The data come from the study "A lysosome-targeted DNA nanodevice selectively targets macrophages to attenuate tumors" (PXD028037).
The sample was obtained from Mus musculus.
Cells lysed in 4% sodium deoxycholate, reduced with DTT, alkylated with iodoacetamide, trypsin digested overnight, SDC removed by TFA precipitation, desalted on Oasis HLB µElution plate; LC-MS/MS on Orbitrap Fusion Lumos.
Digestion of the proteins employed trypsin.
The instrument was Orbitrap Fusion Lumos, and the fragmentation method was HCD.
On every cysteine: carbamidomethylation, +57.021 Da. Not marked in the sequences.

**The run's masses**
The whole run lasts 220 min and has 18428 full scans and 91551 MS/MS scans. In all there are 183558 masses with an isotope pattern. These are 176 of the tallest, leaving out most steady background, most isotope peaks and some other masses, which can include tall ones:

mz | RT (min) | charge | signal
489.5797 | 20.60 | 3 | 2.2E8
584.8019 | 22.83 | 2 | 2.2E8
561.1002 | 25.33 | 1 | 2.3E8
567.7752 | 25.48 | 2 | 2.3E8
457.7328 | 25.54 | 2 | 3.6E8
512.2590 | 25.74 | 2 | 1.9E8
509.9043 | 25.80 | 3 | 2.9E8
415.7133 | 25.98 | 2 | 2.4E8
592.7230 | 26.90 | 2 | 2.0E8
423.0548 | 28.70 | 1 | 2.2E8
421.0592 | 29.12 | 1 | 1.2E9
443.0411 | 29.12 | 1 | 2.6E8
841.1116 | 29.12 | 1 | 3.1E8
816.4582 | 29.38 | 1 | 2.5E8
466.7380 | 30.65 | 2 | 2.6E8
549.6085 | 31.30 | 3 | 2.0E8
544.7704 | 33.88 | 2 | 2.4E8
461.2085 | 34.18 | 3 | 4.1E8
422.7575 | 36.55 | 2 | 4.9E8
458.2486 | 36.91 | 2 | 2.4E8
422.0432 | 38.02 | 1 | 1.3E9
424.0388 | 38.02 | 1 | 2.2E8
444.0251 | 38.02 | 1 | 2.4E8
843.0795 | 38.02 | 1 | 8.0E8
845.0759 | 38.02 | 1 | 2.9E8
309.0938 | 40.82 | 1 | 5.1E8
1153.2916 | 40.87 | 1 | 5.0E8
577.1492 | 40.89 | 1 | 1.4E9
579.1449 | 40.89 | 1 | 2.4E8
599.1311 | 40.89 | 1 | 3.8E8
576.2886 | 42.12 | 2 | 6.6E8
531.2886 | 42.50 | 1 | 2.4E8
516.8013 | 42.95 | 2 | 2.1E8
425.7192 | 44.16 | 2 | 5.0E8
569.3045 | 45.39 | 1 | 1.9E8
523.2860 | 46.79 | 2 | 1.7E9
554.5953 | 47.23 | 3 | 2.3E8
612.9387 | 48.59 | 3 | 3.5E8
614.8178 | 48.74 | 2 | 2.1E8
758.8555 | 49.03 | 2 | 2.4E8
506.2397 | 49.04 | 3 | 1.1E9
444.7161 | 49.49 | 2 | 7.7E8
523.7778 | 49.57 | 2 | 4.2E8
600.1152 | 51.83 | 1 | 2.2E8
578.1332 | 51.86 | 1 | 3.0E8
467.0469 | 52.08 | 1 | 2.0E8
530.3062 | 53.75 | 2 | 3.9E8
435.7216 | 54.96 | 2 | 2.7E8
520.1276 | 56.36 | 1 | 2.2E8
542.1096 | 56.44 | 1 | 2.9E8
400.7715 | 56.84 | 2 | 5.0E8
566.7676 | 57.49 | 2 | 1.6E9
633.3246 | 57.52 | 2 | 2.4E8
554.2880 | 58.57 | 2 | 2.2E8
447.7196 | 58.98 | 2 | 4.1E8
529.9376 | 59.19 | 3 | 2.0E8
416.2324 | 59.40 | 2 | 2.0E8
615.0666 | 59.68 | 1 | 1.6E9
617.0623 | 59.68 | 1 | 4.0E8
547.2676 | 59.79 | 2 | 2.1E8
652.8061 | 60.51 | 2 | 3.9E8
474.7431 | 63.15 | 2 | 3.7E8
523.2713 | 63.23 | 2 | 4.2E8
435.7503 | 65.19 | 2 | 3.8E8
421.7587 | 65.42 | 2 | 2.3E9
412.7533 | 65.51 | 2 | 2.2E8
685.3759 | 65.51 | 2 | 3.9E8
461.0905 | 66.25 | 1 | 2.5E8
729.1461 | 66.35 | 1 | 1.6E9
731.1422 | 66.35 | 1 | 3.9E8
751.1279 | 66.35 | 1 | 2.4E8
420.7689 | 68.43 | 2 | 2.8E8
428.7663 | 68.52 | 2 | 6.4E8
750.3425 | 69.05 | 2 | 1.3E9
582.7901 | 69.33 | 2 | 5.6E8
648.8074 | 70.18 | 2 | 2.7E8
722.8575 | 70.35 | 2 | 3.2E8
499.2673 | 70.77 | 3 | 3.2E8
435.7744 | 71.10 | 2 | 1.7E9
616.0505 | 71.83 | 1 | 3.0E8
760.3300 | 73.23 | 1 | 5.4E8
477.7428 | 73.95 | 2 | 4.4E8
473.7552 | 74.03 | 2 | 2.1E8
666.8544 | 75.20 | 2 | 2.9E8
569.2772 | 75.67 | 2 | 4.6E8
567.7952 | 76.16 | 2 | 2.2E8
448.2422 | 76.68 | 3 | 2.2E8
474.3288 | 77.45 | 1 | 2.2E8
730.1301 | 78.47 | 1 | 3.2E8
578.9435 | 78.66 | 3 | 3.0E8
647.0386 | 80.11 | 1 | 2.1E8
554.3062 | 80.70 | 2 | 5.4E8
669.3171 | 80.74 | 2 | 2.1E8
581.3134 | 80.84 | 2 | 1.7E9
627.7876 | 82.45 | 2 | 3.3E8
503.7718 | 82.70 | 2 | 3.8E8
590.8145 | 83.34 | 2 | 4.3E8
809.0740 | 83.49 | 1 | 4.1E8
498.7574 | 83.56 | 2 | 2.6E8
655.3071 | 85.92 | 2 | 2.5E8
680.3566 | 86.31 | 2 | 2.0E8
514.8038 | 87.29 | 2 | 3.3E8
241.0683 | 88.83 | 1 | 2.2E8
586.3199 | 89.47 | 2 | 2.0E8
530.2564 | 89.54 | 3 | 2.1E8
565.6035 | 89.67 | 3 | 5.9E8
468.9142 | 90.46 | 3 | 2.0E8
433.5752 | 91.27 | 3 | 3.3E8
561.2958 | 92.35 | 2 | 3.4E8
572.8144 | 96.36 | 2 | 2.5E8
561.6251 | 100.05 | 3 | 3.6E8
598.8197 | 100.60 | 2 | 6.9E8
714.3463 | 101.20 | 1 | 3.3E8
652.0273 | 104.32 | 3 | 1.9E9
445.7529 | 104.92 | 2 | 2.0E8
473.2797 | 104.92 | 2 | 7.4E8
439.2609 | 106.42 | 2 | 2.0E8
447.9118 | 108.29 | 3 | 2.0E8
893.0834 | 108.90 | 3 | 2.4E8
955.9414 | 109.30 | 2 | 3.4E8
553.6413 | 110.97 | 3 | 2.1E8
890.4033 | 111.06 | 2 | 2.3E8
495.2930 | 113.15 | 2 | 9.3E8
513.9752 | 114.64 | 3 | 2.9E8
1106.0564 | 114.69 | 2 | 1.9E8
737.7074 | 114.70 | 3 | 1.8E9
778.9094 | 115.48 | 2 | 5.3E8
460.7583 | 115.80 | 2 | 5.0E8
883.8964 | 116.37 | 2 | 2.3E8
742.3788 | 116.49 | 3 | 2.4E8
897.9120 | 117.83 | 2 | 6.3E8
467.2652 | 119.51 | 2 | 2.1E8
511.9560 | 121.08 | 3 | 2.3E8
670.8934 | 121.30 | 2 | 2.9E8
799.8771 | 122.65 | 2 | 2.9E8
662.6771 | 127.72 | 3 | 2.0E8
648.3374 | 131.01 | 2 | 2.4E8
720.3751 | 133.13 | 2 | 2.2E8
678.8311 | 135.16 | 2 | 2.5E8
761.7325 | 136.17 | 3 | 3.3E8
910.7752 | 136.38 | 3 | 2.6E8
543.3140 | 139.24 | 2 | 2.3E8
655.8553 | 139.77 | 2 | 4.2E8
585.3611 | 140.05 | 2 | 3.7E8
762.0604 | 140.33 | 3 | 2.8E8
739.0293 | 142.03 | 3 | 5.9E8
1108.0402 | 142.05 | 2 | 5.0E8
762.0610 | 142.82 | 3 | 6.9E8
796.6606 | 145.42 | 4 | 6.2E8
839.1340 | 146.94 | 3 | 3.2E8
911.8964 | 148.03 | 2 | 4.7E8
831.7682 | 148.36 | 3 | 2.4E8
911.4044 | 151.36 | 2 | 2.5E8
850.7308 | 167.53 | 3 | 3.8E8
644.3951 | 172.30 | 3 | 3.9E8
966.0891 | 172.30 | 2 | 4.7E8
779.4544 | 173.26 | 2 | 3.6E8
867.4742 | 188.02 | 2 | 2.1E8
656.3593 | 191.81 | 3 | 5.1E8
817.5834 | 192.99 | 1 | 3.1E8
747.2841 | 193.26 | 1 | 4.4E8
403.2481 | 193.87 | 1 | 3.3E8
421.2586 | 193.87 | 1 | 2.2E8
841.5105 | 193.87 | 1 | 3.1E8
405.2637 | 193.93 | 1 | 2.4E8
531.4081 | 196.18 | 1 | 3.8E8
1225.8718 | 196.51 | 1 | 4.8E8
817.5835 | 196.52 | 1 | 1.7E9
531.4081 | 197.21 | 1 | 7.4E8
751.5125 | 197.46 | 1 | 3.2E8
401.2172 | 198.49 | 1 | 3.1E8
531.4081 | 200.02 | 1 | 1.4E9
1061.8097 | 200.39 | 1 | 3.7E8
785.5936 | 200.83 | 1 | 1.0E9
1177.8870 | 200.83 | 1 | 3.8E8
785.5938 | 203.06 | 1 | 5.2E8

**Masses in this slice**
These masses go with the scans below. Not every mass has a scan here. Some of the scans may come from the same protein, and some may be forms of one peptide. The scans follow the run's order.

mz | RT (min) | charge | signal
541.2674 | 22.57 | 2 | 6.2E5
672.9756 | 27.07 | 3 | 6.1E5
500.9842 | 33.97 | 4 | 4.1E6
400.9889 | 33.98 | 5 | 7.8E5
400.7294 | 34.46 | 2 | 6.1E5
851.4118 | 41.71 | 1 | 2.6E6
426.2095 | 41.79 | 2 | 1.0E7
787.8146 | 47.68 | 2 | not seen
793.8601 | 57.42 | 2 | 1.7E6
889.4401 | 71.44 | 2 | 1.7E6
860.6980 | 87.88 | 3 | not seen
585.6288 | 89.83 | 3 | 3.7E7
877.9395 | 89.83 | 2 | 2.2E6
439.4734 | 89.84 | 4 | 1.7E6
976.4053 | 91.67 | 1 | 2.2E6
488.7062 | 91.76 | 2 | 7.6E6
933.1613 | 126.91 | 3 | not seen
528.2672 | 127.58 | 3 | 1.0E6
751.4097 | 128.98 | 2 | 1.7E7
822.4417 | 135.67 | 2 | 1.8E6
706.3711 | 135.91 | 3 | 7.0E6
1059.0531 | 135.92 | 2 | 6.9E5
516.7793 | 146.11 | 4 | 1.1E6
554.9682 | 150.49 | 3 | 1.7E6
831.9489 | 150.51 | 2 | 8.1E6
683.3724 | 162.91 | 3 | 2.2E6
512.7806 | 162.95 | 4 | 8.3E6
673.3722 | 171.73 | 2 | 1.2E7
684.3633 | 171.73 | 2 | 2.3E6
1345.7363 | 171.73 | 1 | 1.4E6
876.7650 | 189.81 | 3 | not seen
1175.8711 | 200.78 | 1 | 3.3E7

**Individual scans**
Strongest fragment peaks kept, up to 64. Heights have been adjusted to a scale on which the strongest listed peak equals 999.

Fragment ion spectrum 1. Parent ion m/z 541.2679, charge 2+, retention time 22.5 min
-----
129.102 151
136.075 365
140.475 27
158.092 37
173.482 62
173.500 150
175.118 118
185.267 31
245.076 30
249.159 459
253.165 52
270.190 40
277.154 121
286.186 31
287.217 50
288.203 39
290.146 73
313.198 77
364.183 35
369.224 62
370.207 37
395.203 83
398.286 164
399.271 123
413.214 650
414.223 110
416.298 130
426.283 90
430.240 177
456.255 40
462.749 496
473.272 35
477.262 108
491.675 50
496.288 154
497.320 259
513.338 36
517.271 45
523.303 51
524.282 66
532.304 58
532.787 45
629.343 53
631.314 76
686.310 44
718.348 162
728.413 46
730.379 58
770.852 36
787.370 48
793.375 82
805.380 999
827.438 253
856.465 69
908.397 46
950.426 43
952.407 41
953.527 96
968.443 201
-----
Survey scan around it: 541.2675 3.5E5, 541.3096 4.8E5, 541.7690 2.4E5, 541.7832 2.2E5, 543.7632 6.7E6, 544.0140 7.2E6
ID: IYSSNSGPTR
Probability correct: 0.99
Other possibilities: n/a
Protein: Phosphatidylinositol 3,4,5-trisphosphate 3-phosphatase and dual-specificity protein phosphatase PTEN (Pten, O08586)
Fragment ions: 805.380 y8; 413.214 y4-NH3; 249.159 a2; 136.075 imm. Y; 968.443 y9; 430.240 y4; 718.348 y7; 277.154 b2; 175.118 y1; 631.314 y6; 787.370 y8-H2O; 517.271 y5; 950.426 y9-H2O; 158.092 y1-NH3; 364.183 b3

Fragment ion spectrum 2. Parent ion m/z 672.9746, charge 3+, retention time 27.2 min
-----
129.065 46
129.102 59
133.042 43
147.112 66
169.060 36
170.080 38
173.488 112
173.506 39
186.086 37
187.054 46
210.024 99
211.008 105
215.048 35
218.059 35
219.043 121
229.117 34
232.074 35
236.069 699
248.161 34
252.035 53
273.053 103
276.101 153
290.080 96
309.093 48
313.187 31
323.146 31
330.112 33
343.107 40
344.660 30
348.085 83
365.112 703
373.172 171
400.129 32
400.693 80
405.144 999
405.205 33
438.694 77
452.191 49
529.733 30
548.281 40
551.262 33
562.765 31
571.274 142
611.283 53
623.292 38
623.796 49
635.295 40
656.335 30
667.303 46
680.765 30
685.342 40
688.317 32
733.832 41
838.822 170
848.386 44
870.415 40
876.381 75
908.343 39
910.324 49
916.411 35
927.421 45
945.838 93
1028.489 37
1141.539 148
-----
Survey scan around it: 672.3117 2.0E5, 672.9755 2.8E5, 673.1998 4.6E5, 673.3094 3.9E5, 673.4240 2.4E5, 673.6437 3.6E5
ID: GQHEVHGMP(ox)SANAHNTWK
Probability correct: 0.98
Other possibilities: n/a
Protein: Stromal cell-derived factor 2-like protein 1 (Sdf2l1, Q9ESP1)
Fragment ions: 373.172 b7++; 1141.539 y10; 571.274 y10++; 438.694 b8++; 876.381 b8; 147.112 y1; 129.102 y1-H2O; 611.283 y16+++; 452.191 b4; 667.303 p-NH3+++; 848.386 a8; 733.832 y13++; 870.415 y7; 548.281 y4; 685.342 y5; 186.086 b2; 1028.489 y9; 169.060 b2-NH3; 916.411 y16++; 551.262 b5; 688.317 b6; 323.146 b3; 562.765 y10-NH3++; 529.733 b10-H2O++; 344.660 b6++

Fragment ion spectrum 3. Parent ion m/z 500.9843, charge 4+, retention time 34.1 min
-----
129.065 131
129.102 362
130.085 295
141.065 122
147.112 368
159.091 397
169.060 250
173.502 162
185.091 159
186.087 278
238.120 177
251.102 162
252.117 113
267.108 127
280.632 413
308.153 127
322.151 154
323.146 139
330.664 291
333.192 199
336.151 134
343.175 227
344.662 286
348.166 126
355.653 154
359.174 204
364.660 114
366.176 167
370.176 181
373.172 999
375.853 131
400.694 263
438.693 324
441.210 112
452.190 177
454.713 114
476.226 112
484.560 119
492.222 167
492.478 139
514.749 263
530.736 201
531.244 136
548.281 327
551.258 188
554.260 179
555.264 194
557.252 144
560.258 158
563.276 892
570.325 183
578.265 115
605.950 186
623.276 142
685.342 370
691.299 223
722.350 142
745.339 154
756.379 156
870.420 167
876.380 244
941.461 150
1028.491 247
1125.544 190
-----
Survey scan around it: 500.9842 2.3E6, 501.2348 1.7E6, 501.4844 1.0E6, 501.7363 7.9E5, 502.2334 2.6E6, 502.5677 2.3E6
Compared with scan 2, the neutral mass is about 15.99 Da lighter. Recurring here: scan 2's b7++, b8, b8++, y1, y4, y5, y7 and y9. Moved by the same mass, divided by the ion's charge: that scan's y10 to 1125.544, y10++ to 563.276, y16+++ to 605.950.
ID: GQHEVHGMPSANAHNTWK
Probability correct: 0.99
Other possibilities: n/a
Protein: Stromal cell-derived factor 2-like protein 1 (Sdf2l1, Q9ESP1)
Fragment ions: 373.172 b7++; 563.276 y10++; 159.091 imm. W; 685.342 y5; 147.112 y1; 129.102 y1-H2O; 548.281 y4; 438.693 b8++; 130.085 y1-NH3; 344.662 b6++; 186.087 b2; 514.749 y9++; 169.060 b2-NH3; 1028.491 y9; 876.380 b8; 343.175 y5++; 530.736 b10++; 333.192 y2; 1125.544 y10; 551.258 b5; 605.950 y16+++; 370.176 y6-NH3++; 452.190 b4; 366.176 int HEV; 870.420 y7; 185.091 int PS; 756.379 y6; 745.339 b7; 941.461 y8; 557.252 b11-H2O++; 623.276 b12++; 323.146 b3; 336.151 b6-NH3++; 375.853 y10+++; 267.108 int HE; 348.166 int HEV-H2O; 578.265 int PSANAH; 454.713 y16++++; 364.660 b7-NH3++; 441.210 int PSANA

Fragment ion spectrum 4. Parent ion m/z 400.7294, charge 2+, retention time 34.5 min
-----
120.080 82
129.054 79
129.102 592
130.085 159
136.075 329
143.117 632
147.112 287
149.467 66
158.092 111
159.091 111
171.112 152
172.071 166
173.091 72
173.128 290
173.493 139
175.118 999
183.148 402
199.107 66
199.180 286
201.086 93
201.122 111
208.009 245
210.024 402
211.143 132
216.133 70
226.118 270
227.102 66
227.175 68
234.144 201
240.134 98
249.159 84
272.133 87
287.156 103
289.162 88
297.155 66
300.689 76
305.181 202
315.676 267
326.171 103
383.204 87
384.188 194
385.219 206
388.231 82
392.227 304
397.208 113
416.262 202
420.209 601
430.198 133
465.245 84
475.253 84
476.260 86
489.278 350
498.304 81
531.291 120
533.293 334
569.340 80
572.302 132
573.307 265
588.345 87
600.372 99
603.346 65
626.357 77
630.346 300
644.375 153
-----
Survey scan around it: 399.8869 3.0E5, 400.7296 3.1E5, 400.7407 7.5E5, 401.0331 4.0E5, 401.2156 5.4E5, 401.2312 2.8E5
ID: none found

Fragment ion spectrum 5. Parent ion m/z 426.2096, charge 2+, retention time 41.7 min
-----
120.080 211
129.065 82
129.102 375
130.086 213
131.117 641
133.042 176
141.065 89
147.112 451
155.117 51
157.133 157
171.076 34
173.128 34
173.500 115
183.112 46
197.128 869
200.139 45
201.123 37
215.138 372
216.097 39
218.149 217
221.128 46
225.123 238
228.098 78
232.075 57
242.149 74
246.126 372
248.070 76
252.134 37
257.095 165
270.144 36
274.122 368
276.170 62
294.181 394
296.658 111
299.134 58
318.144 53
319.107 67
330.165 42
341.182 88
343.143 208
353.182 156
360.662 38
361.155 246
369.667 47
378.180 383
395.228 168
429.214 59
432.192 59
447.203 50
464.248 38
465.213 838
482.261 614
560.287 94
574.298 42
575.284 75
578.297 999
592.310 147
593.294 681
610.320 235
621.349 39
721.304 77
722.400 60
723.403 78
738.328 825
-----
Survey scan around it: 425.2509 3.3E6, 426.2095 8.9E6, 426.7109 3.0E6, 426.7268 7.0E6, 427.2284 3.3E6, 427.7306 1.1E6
ID: LCLSCAK
Probability correct: 0.99
Other possibilities: n/a
Protein: Interleukin-1 receptor antagonist protein (Il1rn, P25085)
Fragment ions: 578.297 y5; 465.213 y4; 738.328 y6; 147.112 y1; 378.180 y3; 129.102 y1-H2O; 246.126 a2; 274.122 b2; 361.155 y3-NH3; 218.149 y2; 130.086 y1-NH3; 133.042 imm. C(cam); 560.287 y5-H2O; 721.304 y6-NH3; 248.070 int SC; 319.107 int SCA; 432.192 int LSCA; 232.075 int CA; 447.203 y4-H2O; 369.667 y6++; 200.139 y2-H2O; 360.662 y6-H2O++; 201.123 y2-NH3
Likely also present: ELQSTFK, charge 2, m/z 426.73; its peaks: 294.181 y2; 395.228 y3; 482.261 y4; 610.320 y5; 723.403 y6

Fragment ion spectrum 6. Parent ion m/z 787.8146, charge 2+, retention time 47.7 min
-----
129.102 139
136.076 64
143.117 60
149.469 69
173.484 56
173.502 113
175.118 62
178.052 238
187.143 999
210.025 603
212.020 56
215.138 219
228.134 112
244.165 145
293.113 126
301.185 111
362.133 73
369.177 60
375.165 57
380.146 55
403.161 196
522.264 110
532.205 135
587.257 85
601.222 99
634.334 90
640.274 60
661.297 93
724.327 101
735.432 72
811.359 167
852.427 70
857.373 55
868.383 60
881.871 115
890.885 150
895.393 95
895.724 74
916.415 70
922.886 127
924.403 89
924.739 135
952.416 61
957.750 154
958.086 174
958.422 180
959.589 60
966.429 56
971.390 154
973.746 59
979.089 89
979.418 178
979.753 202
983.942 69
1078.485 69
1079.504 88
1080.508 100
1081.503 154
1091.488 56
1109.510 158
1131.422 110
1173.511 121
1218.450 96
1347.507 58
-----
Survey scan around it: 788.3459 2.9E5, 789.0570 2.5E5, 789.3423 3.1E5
ID: LNESCCSSDAFER
Probability correct: 0.90
Other possibilities: n/a
Protein: TATA element modulatory factor (Tmf1, B9EKI3)
Fragment ions: 811.359 y7; 971.390 y8; 228.134 b2; 1131.422 y9; 522.264 y4; 724.327 y6; 601.222 y10-NH3++; 1218.450 y10; 175.118 y1; 1347.507 y11

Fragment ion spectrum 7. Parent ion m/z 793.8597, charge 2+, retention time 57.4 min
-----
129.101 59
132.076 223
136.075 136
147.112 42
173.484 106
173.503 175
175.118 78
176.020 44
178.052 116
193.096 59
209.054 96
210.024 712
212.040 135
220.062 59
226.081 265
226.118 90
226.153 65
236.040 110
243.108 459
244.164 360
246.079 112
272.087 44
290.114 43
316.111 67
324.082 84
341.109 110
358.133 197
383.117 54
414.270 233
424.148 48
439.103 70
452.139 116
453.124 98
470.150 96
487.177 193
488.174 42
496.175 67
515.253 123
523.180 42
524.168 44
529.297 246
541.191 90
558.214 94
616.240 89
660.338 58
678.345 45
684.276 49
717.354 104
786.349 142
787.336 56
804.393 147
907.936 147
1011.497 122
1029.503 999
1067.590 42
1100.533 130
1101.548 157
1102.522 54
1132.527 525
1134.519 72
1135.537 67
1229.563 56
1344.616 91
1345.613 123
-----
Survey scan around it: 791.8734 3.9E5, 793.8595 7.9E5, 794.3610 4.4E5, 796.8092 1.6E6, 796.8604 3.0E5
ID: NQDEAPQSGMN(deam)GLPK
Probability correct: 0.99
Other possibilities: n/a
Protein: Sarcoplasmic/endoplasmic reticulum calcium ATPase regulator ARLN (Arln, Q99M08)
Fragment ions: 1029.503 y10; 243.108 b2; 244.164 y2; 226.081 b2-NH3; 529.297 y5; 414.270 y4; 358.133 b3; 487.177 b4; 804.393 y8; 1100.533 y11; 1345.613 y13 iso1; 515.253 y10++; 1011.497 y10-H2O; 341.109 b3-NH3; 717.354 y7; 470.150 b4-NH3; 558.214 b5; 1344.616 y13; 226.118 int PQ; 541.191 b5-NH3; 616.240 int PQSGMN(deam); 316.111 int DEA; 226.153 y2-H2O; 129.101 y1-H2O; 660.338 y6; 1229.563 y12; 147.112 y1

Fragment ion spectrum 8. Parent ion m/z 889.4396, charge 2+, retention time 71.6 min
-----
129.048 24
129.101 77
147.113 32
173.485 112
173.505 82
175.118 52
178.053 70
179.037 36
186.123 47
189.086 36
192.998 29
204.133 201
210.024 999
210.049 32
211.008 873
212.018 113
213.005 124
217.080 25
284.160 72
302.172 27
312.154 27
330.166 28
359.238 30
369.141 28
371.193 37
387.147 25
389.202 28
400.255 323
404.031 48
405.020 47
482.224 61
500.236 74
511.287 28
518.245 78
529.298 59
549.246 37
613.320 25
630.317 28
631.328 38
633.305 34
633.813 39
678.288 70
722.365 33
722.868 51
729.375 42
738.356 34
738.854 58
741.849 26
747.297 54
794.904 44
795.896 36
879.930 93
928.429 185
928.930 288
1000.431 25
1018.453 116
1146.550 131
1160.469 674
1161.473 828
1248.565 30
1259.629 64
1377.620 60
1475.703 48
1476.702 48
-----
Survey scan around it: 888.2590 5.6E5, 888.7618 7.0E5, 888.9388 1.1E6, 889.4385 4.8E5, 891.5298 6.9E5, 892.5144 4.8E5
ID: no confident match
Several fragments fit a peptide of similar m/z: STISEIKECAEEPVGK, charge 2, m/z 888.94; its peaks: 147.113 y1; 189.086 b2; 204.133 y2; 302.172 b3; 389.202 b4; 400.255 y4; 518.245 b5; 529.298 y5; 631.328 b6; 729.375 y7; 1018.453 y9; 1146.550 y10; 1259.629 y11; 1377.620 b12; 1475.703 y13

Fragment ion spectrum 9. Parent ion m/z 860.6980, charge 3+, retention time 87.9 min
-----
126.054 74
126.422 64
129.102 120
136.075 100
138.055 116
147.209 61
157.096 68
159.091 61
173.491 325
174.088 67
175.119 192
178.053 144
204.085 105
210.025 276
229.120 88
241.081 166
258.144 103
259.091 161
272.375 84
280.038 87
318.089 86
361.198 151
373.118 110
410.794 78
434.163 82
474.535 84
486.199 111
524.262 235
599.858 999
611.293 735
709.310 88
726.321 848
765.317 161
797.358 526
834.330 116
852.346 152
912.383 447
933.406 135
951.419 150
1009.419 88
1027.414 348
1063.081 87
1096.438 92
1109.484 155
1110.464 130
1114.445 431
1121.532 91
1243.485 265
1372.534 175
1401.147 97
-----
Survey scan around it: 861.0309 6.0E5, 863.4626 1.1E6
ID: YGSGSGQQSVTGVEESDDAN(deam)SYWR
Probability correct: 0.99
Other possibilities: n/a
Protein: Stromal cell-derived factor 2-like protein 1 (Sdf2l1, Q9ESP1)
Fragment ions: 726.321 y5; 611.293 y4; 797.358 y6; 912.383 y7; 1114.445 y9; 1027.414 y8; 1243.485 y10; 524.262 y3; 175.119 y1; 1372.534 y11; 241.081 int EE-H2O; 765.317 b8; 259.091 int EE; 1109.484 b12; 852.346 b9; 361.198 y2; 951.419 b10; 933.406 b10-H2O; 129.102 int GV-CO; 834.330 b9-H2O; 258.144 int VTG; 136.075 imm. Y; 1096.438 y9-H2O; 229.120 int VE; 434.163 b5-H2O; 157.096 int GV; 159.091 imm. W

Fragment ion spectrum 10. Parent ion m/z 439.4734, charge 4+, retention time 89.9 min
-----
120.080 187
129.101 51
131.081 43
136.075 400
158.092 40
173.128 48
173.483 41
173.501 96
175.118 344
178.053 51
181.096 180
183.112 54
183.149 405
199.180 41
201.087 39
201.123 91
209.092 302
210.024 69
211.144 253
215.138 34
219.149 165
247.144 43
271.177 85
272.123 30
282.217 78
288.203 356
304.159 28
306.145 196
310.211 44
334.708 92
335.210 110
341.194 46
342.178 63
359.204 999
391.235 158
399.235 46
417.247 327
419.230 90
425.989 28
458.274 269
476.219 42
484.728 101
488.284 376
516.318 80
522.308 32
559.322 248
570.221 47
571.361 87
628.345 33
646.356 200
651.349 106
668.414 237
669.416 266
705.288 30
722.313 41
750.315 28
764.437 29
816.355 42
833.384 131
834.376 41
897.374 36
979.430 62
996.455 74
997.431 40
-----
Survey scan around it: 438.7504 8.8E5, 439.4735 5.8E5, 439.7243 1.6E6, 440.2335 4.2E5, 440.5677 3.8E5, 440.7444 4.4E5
ID: VFDKDGNGYISAAELR
Probability correct: 0.99
Other possibilities: n/a
Protein: Calmodulin-1 (Calm1, P0DP26)
Fragment ions: 136.075 imm. Y; 488.284 y4; 288.203 y2; 175.118 y1; 417.247 y3; 559.322 y5; 646.356 y6; 120.080 imm. F; 219.149 a2; 833.384 b8; 271.177 y2-NH3; 996.455 b9; 979.430 b9-NH3; 399.235 y3-H2O; 247.144 b2; 816.355 b8-NH3; 158.092 y1-NH3; 628.345 y6-H2O; 272.123 int AAE

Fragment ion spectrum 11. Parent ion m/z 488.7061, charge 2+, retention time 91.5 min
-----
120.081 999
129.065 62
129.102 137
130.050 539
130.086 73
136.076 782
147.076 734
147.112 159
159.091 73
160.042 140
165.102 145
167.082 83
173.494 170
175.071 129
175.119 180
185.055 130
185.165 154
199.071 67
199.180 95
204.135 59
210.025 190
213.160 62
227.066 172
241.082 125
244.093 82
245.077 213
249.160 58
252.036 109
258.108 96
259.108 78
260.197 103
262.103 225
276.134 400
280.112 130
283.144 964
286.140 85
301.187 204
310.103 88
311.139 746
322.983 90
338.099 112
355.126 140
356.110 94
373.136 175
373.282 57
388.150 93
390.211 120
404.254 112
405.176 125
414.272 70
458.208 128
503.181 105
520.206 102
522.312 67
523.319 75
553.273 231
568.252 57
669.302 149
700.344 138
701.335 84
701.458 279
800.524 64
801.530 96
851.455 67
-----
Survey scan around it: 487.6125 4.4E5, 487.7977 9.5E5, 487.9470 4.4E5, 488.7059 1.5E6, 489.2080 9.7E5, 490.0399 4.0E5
ID: FYFQEDQ
Probability correct: 0.90
Other possibilities: n/a
Protein: Interleukin-1 receptor antagonist protein (Il1rn, P25085)
Fragment ions: 120.081 imm. F; 283.144 a2; 136.076 imm. Y; 311.139 b2; 147.076 y1; 130.050 y1-NH3; 276.134 int FQ; 262.103 y2; 245.077 y2-NH3; 373.136 y3-H2O; 458.208 b3; 405.176 int FQE; 520.206 int FQED; 258.108 int QE; 244.093 y2-H2O; 129.065 y1-H2O; 568.252 b4-H2O

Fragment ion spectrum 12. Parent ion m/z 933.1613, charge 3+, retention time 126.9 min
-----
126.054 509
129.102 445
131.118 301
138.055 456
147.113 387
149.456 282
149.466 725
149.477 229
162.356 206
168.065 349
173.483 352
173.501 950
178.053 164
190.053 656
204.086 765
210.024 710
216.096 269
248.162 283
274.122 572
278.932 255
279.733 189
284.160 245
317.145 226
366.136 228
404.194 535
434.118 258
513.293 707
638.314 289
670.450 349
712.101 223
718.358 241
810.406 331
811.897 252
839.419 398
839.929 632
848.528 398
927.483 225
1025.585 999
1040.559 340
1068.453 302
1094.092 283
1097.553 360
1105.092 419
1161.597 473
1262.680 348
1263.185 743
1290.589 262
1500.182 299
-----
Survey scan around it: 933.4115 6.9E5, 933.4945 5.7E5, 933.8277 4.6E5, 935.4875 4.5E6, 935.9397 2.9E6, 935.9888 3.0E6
ID: LCTTLEADRPVSLTNTPEEPLIVTK
Probability correct: 0.90
Other possibilities: n/a
Protein: Interleukin-1 receptor antagonist protein (Il1rn, P25085)
Fragment ions: 1025.585 y9; 1263.185 y23++ iso1; 513.293 y9++; 274.122 b2; 129.102 y1-H2O; 1105.092 y20++; 147.113 y1; 670.450 y6; 1262.680 y23++; 1040.559 y19++; 248.162 y2; 284.160 int PVS; 317.145 int TNT; 927.483 p-NH3+++

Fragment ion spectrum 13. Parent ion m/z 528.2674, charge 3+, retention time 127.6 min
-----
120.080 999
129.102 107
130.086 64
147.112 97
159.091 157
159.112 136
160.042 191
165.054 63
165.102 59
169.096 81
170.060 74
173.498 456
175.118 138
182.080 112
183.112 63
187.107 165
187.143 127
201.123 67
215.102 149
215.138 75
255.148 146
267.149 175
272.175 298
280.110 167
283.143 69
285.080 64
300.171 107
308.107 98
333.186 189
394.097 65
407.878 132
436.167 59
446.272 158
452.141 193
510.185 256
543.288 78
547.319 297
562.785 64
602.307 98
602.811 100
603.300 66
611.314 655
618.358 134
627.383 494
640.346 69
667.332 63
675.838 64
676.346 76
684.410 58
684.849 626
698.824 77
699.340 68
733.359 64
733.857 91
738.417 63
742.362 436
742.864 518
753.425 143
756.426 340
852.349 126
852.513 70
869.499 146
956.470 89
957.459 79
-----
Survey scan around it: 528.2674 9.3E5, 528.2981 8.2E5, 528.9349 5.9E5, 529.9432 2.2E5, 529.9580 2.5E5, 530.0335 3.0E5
ID: VDFPQDQLATLTGR with a sodium ion in place of a proton (+21.982 Da); the site is not settled
Probability correct: 0.90
Other possibilities: n/a
Protein: Malate dehydrogenase, mitochondrial (Mdh2, P08249)
Fragment ions: 120.080 imm. F; 611.314 y11++; 684.849 y12++; 742.864 y13++ iso1; 742.362 y13++; 547.319 y5; 333.186 y3; 187.107 a2; 446.272 y4; 215.102 b2; 175.118 y1; 618.358 y6; 407.878 y11+++; 187.143 int TL-CO; 852.349 b7; 602.811 y11-H2O++ iso1; 602.307 y11-H2O++; 733.857 y13-H2O++ iso1; 676.346 y12-H2O++ iso1; 215.138 int TL; 675.838 y12-H2O++; 562.785 y10++; 733.359 y13-H2O++

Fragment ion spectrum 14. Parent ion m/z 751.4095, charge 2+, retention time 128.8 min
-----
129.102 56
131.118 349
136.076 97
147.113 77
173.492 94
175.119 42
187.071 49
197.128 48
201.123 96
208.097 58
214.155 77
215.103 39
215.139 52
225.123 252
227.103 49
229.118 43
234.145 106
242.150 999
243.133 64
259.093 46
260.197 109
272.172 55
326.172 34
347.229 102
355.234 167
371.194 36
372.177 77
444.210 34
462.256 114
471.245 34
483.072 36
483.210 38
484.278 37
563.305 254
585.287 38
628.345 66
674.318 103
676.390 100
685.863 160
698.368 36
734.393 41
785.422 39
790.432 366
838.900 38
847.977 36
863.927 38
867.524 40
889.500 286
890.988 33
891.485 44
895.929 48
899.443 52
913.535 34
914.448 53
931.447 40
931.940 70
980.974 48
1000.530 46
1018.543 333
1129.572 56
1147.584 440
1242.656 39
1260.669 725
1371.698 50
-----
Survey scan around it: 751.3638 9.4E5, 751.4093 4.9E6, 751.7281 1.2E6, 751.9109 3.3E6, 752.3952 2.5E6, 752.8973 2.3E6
ID: LQLEEVNITDLSK
Probability correct: 0.99
Other possibilities: n/a
Protein: Interleukin-1 receptor antagonist protein (Il1rn, P25085)
Fragment ions: 242.150 b2; 1260.669 y11; 1147.584 y10; 790.432 y7; 1018.543 y9; 889.500 y8; 563.305 y5; 225.123 b2-NH3; 355.234 b3; 685.863 y12-H2O++; 462.256 y4; 234.145 y2; 347.229 y3; 676.390 y6; 201.123 int LS; 372.177 int LEE; 147.113 y1; 214.155 a2; 243.133 int LE; 129.102 y1-H2O; 1129.572 y10-H2O; 215.139 int IT; 1371.698 y12-NH3; 197.128 int IT-H2O; 1000.530 y9-H2O; 259.093 int EE; 229.118 int EV; 1242.656 y11-H2O; 484.278 b4; 371.194 int QLE; 444.210 int NITD; 471.245 int LEEV

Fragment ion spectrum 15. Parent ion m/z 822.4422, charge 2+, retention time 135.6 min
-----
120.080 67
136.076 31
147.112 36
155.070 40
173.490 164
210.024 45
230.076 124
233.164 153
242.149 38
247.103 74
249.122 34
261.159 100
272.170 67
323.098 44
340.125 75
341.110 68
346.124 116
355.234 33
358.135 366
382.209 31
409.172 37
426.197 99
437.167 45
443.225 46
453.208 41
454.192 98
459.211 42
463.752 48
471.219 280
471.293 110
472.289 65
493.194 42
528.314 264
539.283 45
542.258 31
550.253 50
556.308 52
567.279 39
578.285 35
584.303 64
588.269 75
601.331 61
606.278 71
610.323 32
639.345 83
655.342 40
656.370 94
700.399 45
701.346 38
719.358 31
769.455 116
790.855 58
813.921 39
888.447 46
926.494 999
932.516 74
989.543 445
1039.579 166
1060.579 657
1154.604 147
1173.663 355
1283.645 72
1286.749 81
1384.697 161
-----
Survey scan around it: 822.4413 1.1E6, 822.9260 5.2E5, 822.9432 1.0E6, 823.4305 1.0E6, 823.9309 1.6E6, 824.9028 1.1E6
ID: NN(deam)QLIAGYLQGPNIK
Probability correct: 0.80
Other possibilities: N(deam)NQLIAGYLQGPNIK, 0.20
These differ only in where the modification sits.
Protein: Interleukin-1 receptor antagonist protein (Il1rn, P25085)
Fragment ions, taking the likeliest candidate: 1060.579 y10; 989.543 y9; 358.135 b3; 1173.663 y11; 471.219 b4; 528.314 y5; 1384.697 b13; 230.076 b2; 769.455 y7; 471.293 y4; 454.192 b4-NH3; 656.370 y6; 639.345 y6-NH3; 1286.749 y12; 340.125 b3-H2O; 932.516 y8; 341.110 b3-NH3; 584.303 b5; 556.308 a5; 443.225 a4; 453.208 b4-H2O; 655.342 b6; 813.921 p-NH3++; 567.279 b5-NH3; 242.149 int QL; 147.112 y1; 355.234 int QLI; 382.209 int GPNI; 136.076 imm. Y

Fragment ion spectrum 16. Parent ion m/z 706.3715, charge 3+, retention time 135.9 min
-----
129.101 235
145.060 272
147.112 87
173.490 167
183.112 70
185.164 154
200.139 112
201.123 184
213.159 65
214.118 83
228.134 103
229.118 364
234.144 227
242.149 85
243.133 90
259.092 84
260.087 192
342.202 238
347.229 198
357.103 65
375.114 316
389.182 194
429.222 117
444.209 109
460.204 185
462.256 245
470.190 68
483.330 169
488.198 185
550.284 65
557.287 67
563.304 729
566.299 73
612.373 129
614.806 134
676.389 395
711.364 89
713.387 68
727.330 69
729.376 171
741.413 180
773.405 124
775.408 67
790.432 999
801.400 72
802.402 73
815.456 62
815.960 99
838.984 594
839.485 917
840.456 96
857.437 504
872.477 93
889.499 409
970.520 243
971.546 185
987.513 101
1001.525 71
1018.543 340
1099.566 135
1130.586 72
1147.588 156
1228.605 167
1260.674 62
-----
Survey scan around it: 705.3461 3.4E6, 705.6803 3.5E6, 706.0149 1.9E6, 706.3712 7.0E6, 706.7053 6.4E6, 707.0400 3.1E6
Against scan 14, this peptide measures about 615.29 Da heavier. Recurring here: that scan's y4, y5, y6, y7, y8, y9, y10 and y11. Shifted by that mass: that scan's b2 to 857.437 (b8 here), b3 to 970.520 (b9 here), b4 to 1099.566 (b10 here).
ID: SGDDIKLQLEEVNITDLSK
Probability correct: 0.99
Other possibilities: n/a
Protein: Interleukin-1 receptor antagonist protein (Il1rn, P25085)
Fragment ions: 790.432 y7; 563.304 y5; 857.437 b8; 889.499 y8; 676.389 y6; 229.118 int DI; 1018.543 y9; 375.114 b4; 145.060 b2; 462.256 y4; 970.520 b9; 129.101 y1-H2O; 234.144 y2; 347.229 y3; 260.087 b3; 460.204 a5; 488.198 b5; 201.123 int LS; 729.376 b7; 483.330 int IKLQ; 1228.605 b11; 1147.588 y10; 1099.566 b10; 614.806 b11++; 773.405 y7-NH3; 429.222 b8++; 200.139 int NI-CO; 444.209 int NITD; 228.134 int NI; 815.960 y14++ iso1; 872.477 y8-NH3; 243.133 int LE; 711.364 b7-H2O; 147.112 y1; 242.149 int LQ; 259.092 int EE; 214.118 int VN; 183.112 int LS-H2O; 470.190 b5-H2O; 550.284 b10++; 357.103 b4-H2O; 815.456 y14++; 1260.674 y11

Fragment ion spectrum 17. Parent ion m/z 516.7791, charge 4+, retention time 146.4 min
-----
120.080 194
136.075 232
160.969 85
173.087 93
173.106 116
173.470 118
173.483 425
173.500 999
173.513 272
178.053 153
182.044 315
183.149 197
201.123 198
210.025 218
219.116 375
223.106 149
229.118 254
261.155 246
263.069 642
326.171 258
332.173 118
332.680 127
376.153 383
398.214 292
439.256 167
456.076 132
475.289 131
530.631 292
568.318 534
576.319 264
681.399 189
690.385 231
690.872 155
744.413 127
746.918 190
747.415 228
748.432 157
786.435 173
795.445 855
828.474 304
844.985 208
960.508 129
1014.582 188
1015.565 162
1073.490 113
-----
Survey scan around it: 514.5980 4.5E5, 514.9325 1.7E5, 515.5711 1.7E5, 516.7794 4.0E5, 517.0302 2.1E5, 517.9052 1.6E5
ID: IDM(ox)VPIDLHSVFLGIHGGK
Probability correct: 0.99
Other possibilities: n/a
Protein: Interleukin-1 receptor antagonist protein (Il1rn, P25085)
Fragment ions: 795.445 y15++; 263.069 int DM(ox); 568.318 y6; 376.153 b3; 828.474 y8; 530.631 y15+++; 398.214 y4; 576.319 y11++; 326.171 int PID; 229.118 b2; 261.155 y3; 747.415 y14++ iso1; 844.985 y16++; 201.123 a2; 120.080 imm. F; 746.918 y14++; 681.399 y7; 1014.582 y10; 786.435 y15-H2O++; 439.256 int PIDL

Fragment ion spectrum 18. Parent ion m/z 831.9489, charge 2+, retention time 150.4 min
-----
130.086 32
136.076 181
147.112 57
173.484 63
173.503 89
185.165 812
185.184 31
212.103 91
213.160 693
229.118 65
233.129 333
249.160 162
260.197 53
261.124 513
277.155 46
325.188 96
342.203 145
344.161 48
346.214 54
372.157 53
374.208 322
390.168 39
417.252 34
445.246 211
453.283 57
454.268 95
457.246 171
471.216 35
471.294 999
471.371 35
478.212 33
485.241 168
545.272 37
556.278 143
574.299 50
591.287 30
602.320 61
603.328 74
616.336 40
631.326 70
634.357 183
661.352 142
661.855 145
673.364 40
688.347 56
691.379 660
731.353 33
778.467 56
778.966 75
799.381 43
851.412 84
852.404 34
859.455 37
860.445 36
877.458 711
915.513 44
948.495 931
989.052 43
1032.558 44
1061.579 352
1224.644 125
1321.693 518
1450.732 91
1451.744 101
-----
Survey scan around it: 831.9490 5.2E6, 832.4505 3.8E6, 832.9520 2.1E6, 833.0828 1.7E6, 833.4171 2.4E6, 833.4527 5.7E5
ID: IVEPYIAWGYPNLK
Probability correct: 0.99
Other possibilities: n/a
Protein: Large ribosomal subunit protein uL30 (Rpl7, P14148)
Fragment ions: 471.294 y4; 948.495 y8; 185.165 a2; 877.458 y7; 213.160 b2; 691.379 y6; 1321.693 y11; 261.124 int PY; 1061.579 y9; 233.129 int PY-CO; 374.208 int PYI; 445.246 int PYIA; 634.357 y5; 136.076 imm. Y; 249.160 int YI-CO; 661.855 y11++ iso1; 342.203 b3; 661.352 y11++; 1224.644 y10; 1451.744 y12 iso1; 325.188 int PNL; 454.268 y4-NH3; 1450.732 y12; 212.103 int PN; 631.326 int PYIAW; 229.118 int VE; 602.320 b5; 147.112 y1; 453.283 y4-H2O; 688.347 int PYIAWG; 372.157 int EPY-H2O; 260.197 y2; 277.155 int YI; 390.168 int EPY; 478.212 int AWGY; 130.086 y1-NH3

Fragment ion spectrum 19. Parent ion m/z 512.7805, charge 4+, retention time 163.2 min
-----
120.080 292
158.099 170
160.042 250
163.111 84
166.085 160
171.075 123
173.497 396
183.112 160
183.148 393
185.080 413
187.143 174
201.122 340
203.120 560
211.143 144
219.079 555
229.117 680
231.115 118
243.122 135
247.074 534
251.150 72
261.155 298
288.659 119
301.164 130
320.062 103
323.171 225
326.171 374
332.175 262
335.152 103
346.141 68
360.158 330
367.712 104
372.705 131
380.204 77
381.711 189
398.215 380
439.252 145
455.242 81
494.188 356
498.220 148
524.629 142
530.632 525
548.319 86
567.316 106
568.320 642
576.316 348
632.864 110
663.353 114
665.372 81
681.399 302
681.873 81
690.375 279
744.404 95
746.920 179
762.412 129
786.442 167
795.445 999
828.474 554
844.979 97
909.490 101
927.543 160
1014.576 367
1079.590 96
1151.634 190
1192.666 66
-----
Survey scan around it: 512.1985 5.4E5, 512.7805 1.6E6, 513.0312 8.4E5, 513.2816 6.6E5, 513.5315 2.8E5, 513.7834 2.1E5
Relative to scan 17, this peptide measures about 15.99 Da lighter. Recurring here: that scan's y7, y8, y10, y11++, y14++, y15++, y15+++ and y16++. Shifted by that mass: that scan's b3 to 360.158.
ID: IDMVPIDLHSVFLGIHGGK
Probability correct: 0.99
Other possibilities: n/a
Protein: Interleukin-1 receptor antagonist protein (Il1rn, P25085)
Fragment ions: 795.445 y15++; 229.117 b2; 568.320 y6; 203.120 int MV-CO; 219.079 int DM-CO; 828.474 y8; 247.074 int DM; 530.632 y15+++; 183.148 int PI-CO; 398.215 y4; 326.171 int PID; 1014.576 y10; 576.316 y11++; 201.122 a2; 360.158 b3; 681.399 y7; 261.155 y3; 120.080 imm. F; 690.375 y13++; 1151.634 y11; 746.920 y14++; 786.442 y15-H2O++; 927.543 y9; 439.252 int PIDL; 211.143 int PI; 231.115 int MV; 632.864 y12++; 567.316 y11-H2O++; 844.979 y16++; 380.204 y4-H2O; 251.150 int LH; 346.141 int DMV

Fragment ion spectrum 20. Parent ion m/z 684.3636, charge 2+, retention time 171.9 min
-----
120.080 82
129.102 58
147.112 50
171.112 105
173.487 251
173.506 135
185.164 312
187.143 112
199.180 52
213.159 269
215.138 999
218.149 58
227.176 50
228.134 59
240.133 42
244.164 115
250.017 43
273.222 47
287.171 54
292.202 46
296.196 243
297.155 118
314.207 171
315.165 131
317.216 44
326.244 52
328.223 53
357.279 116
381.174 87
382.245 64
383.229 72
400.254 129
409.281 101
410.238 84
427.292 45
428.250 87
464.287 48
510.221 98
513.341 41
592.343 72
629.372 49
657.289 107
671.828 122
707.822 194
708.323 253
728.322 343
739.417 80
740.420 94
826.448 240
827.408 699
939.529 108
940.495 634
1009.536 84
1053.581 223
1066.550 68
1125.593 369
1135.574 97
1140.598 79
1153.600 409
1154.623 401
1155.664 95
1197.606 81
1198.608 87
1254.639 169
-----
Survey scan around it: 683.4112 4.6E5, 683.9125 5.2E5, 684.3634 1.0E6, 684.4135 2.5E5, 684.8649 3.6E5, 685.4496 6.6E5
ID: LGGSLIVAFEGSPV plus a sodium ion in place of a proton (+21.982 Da), site not determined
Probability correct: 0.90
Other possibilities: n/a
Protein: Destrin (Dstn, Q9R0P5)
Fragment ions: 215.138 y2; 1153.600 b12; 1125.593 a12; 728.322 y7; 296.196 int SLI-H2O; 314.207 int SLI; 1254.639 y13; 315.165 b4; 400.254 a5; 297.155 b4-H2O; 657.289 y6; 171.112 b2; 510.221 y5; 1135.574 b12-H2O; 428.250 b5; 1198.608 y12 iso1; 410.238 b5-H2O; 1009.536 b10; 120.080 imm. F; 1197.606 y12; 1140.598 y11; 1066.550 b11; 228.134 b3; 287.171 a4; 326.244 int LIV

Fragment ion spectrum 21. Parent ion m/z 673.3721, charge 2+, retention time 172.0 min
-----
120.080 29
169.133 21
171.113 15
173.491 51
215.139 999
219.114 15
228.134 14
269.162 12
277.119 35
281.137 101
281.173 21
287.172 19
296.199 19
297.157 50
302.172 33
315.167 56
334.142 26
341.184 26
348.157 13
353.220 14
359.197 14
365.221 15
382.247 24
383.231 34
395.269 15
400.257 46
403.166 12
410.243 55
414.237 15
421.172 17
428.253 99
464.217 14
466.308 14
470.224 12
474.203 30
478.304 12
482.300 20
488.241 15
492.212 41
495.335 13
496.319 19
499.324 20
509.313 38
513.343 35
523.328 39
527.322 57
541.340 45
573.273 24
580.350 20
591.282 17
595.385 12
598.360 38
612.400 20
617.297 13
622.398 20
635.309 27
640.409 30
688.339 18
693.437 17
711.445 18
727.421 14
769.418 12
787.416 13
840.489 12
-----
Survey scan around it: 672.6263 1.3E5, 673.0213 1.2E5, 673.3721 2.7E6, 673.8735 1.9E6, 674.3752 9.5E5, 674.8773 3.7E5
Relative to scan 20, this peptide measures about 21.98 Da lighter. Shared peaks include that scan's b2, b3, b4, b5 and y2. Shifted by that mass: scan 20's y5 to 488.241, y6 to 635.309.
ID: LGGSLIVAFEGSPV
Probability correct: 0.99
Other possibilities: n/a
Protein: Destrin (Dstn, Q9R0P5)
Fragment ions: 215.139 y2; 428.253 b5; 315.167 b4; 410.243 b5-H2O; 297.157 b4-H2O; 400.257 a5; 541.340 b6; 523.328 b6-H2O; 513.343 a6; 277.119 int FE; 302.172 y3; 640.409 b7; 120.080 imm. F; 635.309 y6; 341.184 y4-H2O; 334.142 int FEG; 622.398 b7-H2O; 287.172 a4; 711.445 b8; 688.339 y7-H2O; 421.172 int FEGS; 693.437 b8-H2O; 219.114 int AF; 171.113 b2; 488.241 y5; 359.197 y4; 228.134 b3; 617.297 y6-H2O; 348.157 int AFE; 787.416 y8-H2O; 840.489 b9-H2O; 470.224 y5-H2O

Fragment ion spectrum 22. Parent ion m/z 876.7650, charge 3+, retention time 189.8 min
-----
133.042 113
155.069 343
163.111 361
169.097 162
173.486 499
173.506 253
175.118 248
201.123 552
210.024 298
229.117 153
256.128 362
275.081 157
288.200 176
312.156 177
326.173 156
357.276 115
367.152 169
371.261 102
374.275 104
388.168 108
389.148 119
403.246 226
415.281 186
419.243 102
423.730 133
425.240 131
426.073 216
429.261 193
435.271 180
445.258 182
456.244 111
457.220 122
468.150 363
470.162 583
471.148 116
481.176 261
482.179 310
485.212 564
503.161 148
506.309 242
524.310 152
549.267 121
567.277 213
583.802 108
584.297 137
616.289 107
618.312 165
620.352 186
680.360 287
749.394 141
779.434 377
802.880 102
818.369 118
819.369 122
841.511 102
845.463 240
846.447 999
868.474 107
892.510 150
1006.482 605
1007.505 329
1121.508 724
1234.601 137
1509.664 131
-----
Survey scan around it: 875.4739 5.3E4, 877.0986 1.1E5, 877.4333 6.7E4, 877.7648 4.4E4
ID: DLPASPVDLVINCLDCPENAFLR
Probability correct: 0.99
Other possibilities: n/a
Protein: Enhancer of mRNA-decapping protein 3 (Edc3, Q8K2D3)
Fragment ions: 846.447 y7; 1121.508 y9; 1006.482 y8; 201.123 a2; 256.128 int PAS; 680.360 b7; 175.118 y1; 506.309 y4; 567.277 int PASPVD; 620.352 y5; 435.271 y3; 312.156 int PVD; 288.200 y2; 326.173 b3; 229.117 b2; 524.310 int PVDLV; 749.394 y6; 1234.601 y10; 423.730 y7++; 425.240 int PVDL; 389.148 int CLD; 133.042 imm. C(cam); 388.168 int INC

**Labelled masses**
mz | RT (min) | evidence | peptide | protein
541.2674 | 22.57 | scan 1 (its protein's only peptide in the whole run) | IYSSNSGPTR | Pten (rests on one peptide)
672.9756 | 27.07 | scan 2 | GQHEVHGMP(ox)SANAHNTWK | Sdf2l1
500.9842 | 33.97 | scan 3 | GQHEVHGMPSANAHNTWK | Sdf2l1
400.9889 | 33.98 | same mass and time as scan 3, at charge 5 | GQHEVHGMPSANAHNTWK | Sdf2l1
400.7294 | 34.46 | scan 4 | not assigned | -
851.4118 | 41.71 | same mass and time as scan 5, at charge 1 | LCLSCAK | Il1rn
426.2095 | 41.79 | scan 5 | LCLSCAK | Il1rn
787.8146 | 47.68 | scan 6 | LNESCCSSDAFER | Tmf1
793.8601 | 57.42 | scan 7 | NQDEAPQSGMN(deam)GLPK | Arln
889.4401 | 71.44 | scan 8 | not assigned | -
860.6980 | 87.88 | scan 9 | YGSGSGQQSVTGVEESDDAN(deam)SYWR | Sdf2l1
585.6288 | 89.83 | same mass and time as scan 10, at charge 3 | VFDKDGNGYISAAELR | Calm1
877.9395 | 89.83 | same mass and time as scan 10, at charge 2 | VFDKDGNGYISAAELR | Calm1
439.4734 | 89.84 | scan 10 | VFDKDGNGYISAAELR | Calm1
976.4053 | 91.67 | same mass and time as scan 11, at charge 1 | FYFQEDQ | Il1rn
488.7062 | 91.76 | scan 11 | FYFQEDQ | Il1rn
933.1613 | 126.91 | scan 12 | LCTTLEADRPVSLTNTPEEPLIVTK | Il1rn
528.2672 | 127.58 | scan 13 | VDFPQDQLATLTGR + a sodium ion in place of a proton (+21.982 Da) (site open) | Mdh2
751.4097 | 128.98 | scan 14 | LQLEEVNITDLSK | Il1rn
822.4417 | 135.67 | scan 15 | NN(deam)QLIAGYLQGPNIK (site uncertain) | Il1rn
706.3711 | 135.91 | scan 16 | SGDDIKLQLEEVNITDLSK | Il1rn
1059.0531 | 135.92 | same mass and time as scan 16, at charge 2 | SGDDIKLQLEEVNITDLSK | Il1rn
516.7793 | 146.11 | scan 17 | IDM(ox)VPIDLHSVFLGIHGGK | Il1rn
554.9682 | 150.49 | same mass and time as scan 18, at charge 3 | IVEPYIAWGYPNLK | Rpl7
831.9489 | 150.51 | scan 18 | IVEPYIAWGYPNLK | Rpl7
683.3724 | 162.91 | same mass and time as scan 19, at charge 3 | IDMVPIDLHSVFLGIHGGK | Il1rn
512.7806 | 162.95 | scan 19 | IDMVPIDLHSVFLGIHGGK | Il1rn
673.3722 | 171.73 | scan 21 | LGGSLIVAFEGSPV | Dstn
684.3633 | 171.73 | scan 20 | LGGSLIVAFEGSPV with a sodium ion in place of a proton (+21.982 Da) (unlocalised) | Dstn
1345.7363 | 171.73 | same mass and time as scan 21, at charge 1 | LGGSLIVAFEGSPV | Dstn
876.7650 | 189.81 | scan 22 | DLPASPVDLVINCLDCPENAFLR | Edc3
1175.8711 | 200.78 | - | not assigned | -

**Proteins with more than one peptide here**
- Scans 2, 3 and 9: 2 peptides of Stromal cell-derived factor 2-like protein 1 (Sdf2l1, Q9ESP1). These scans cover residues 60-83 and 184-201 of its 221 residues.
- Scans 5, 11, 12, 14, 15, 16, 17 and 19: 7 peptides of Interleukin-1 receptor antagonist protein (Il1rn, P25085). These scans cover residues 53-67, 72-116 and 147-178 of its 178 residues.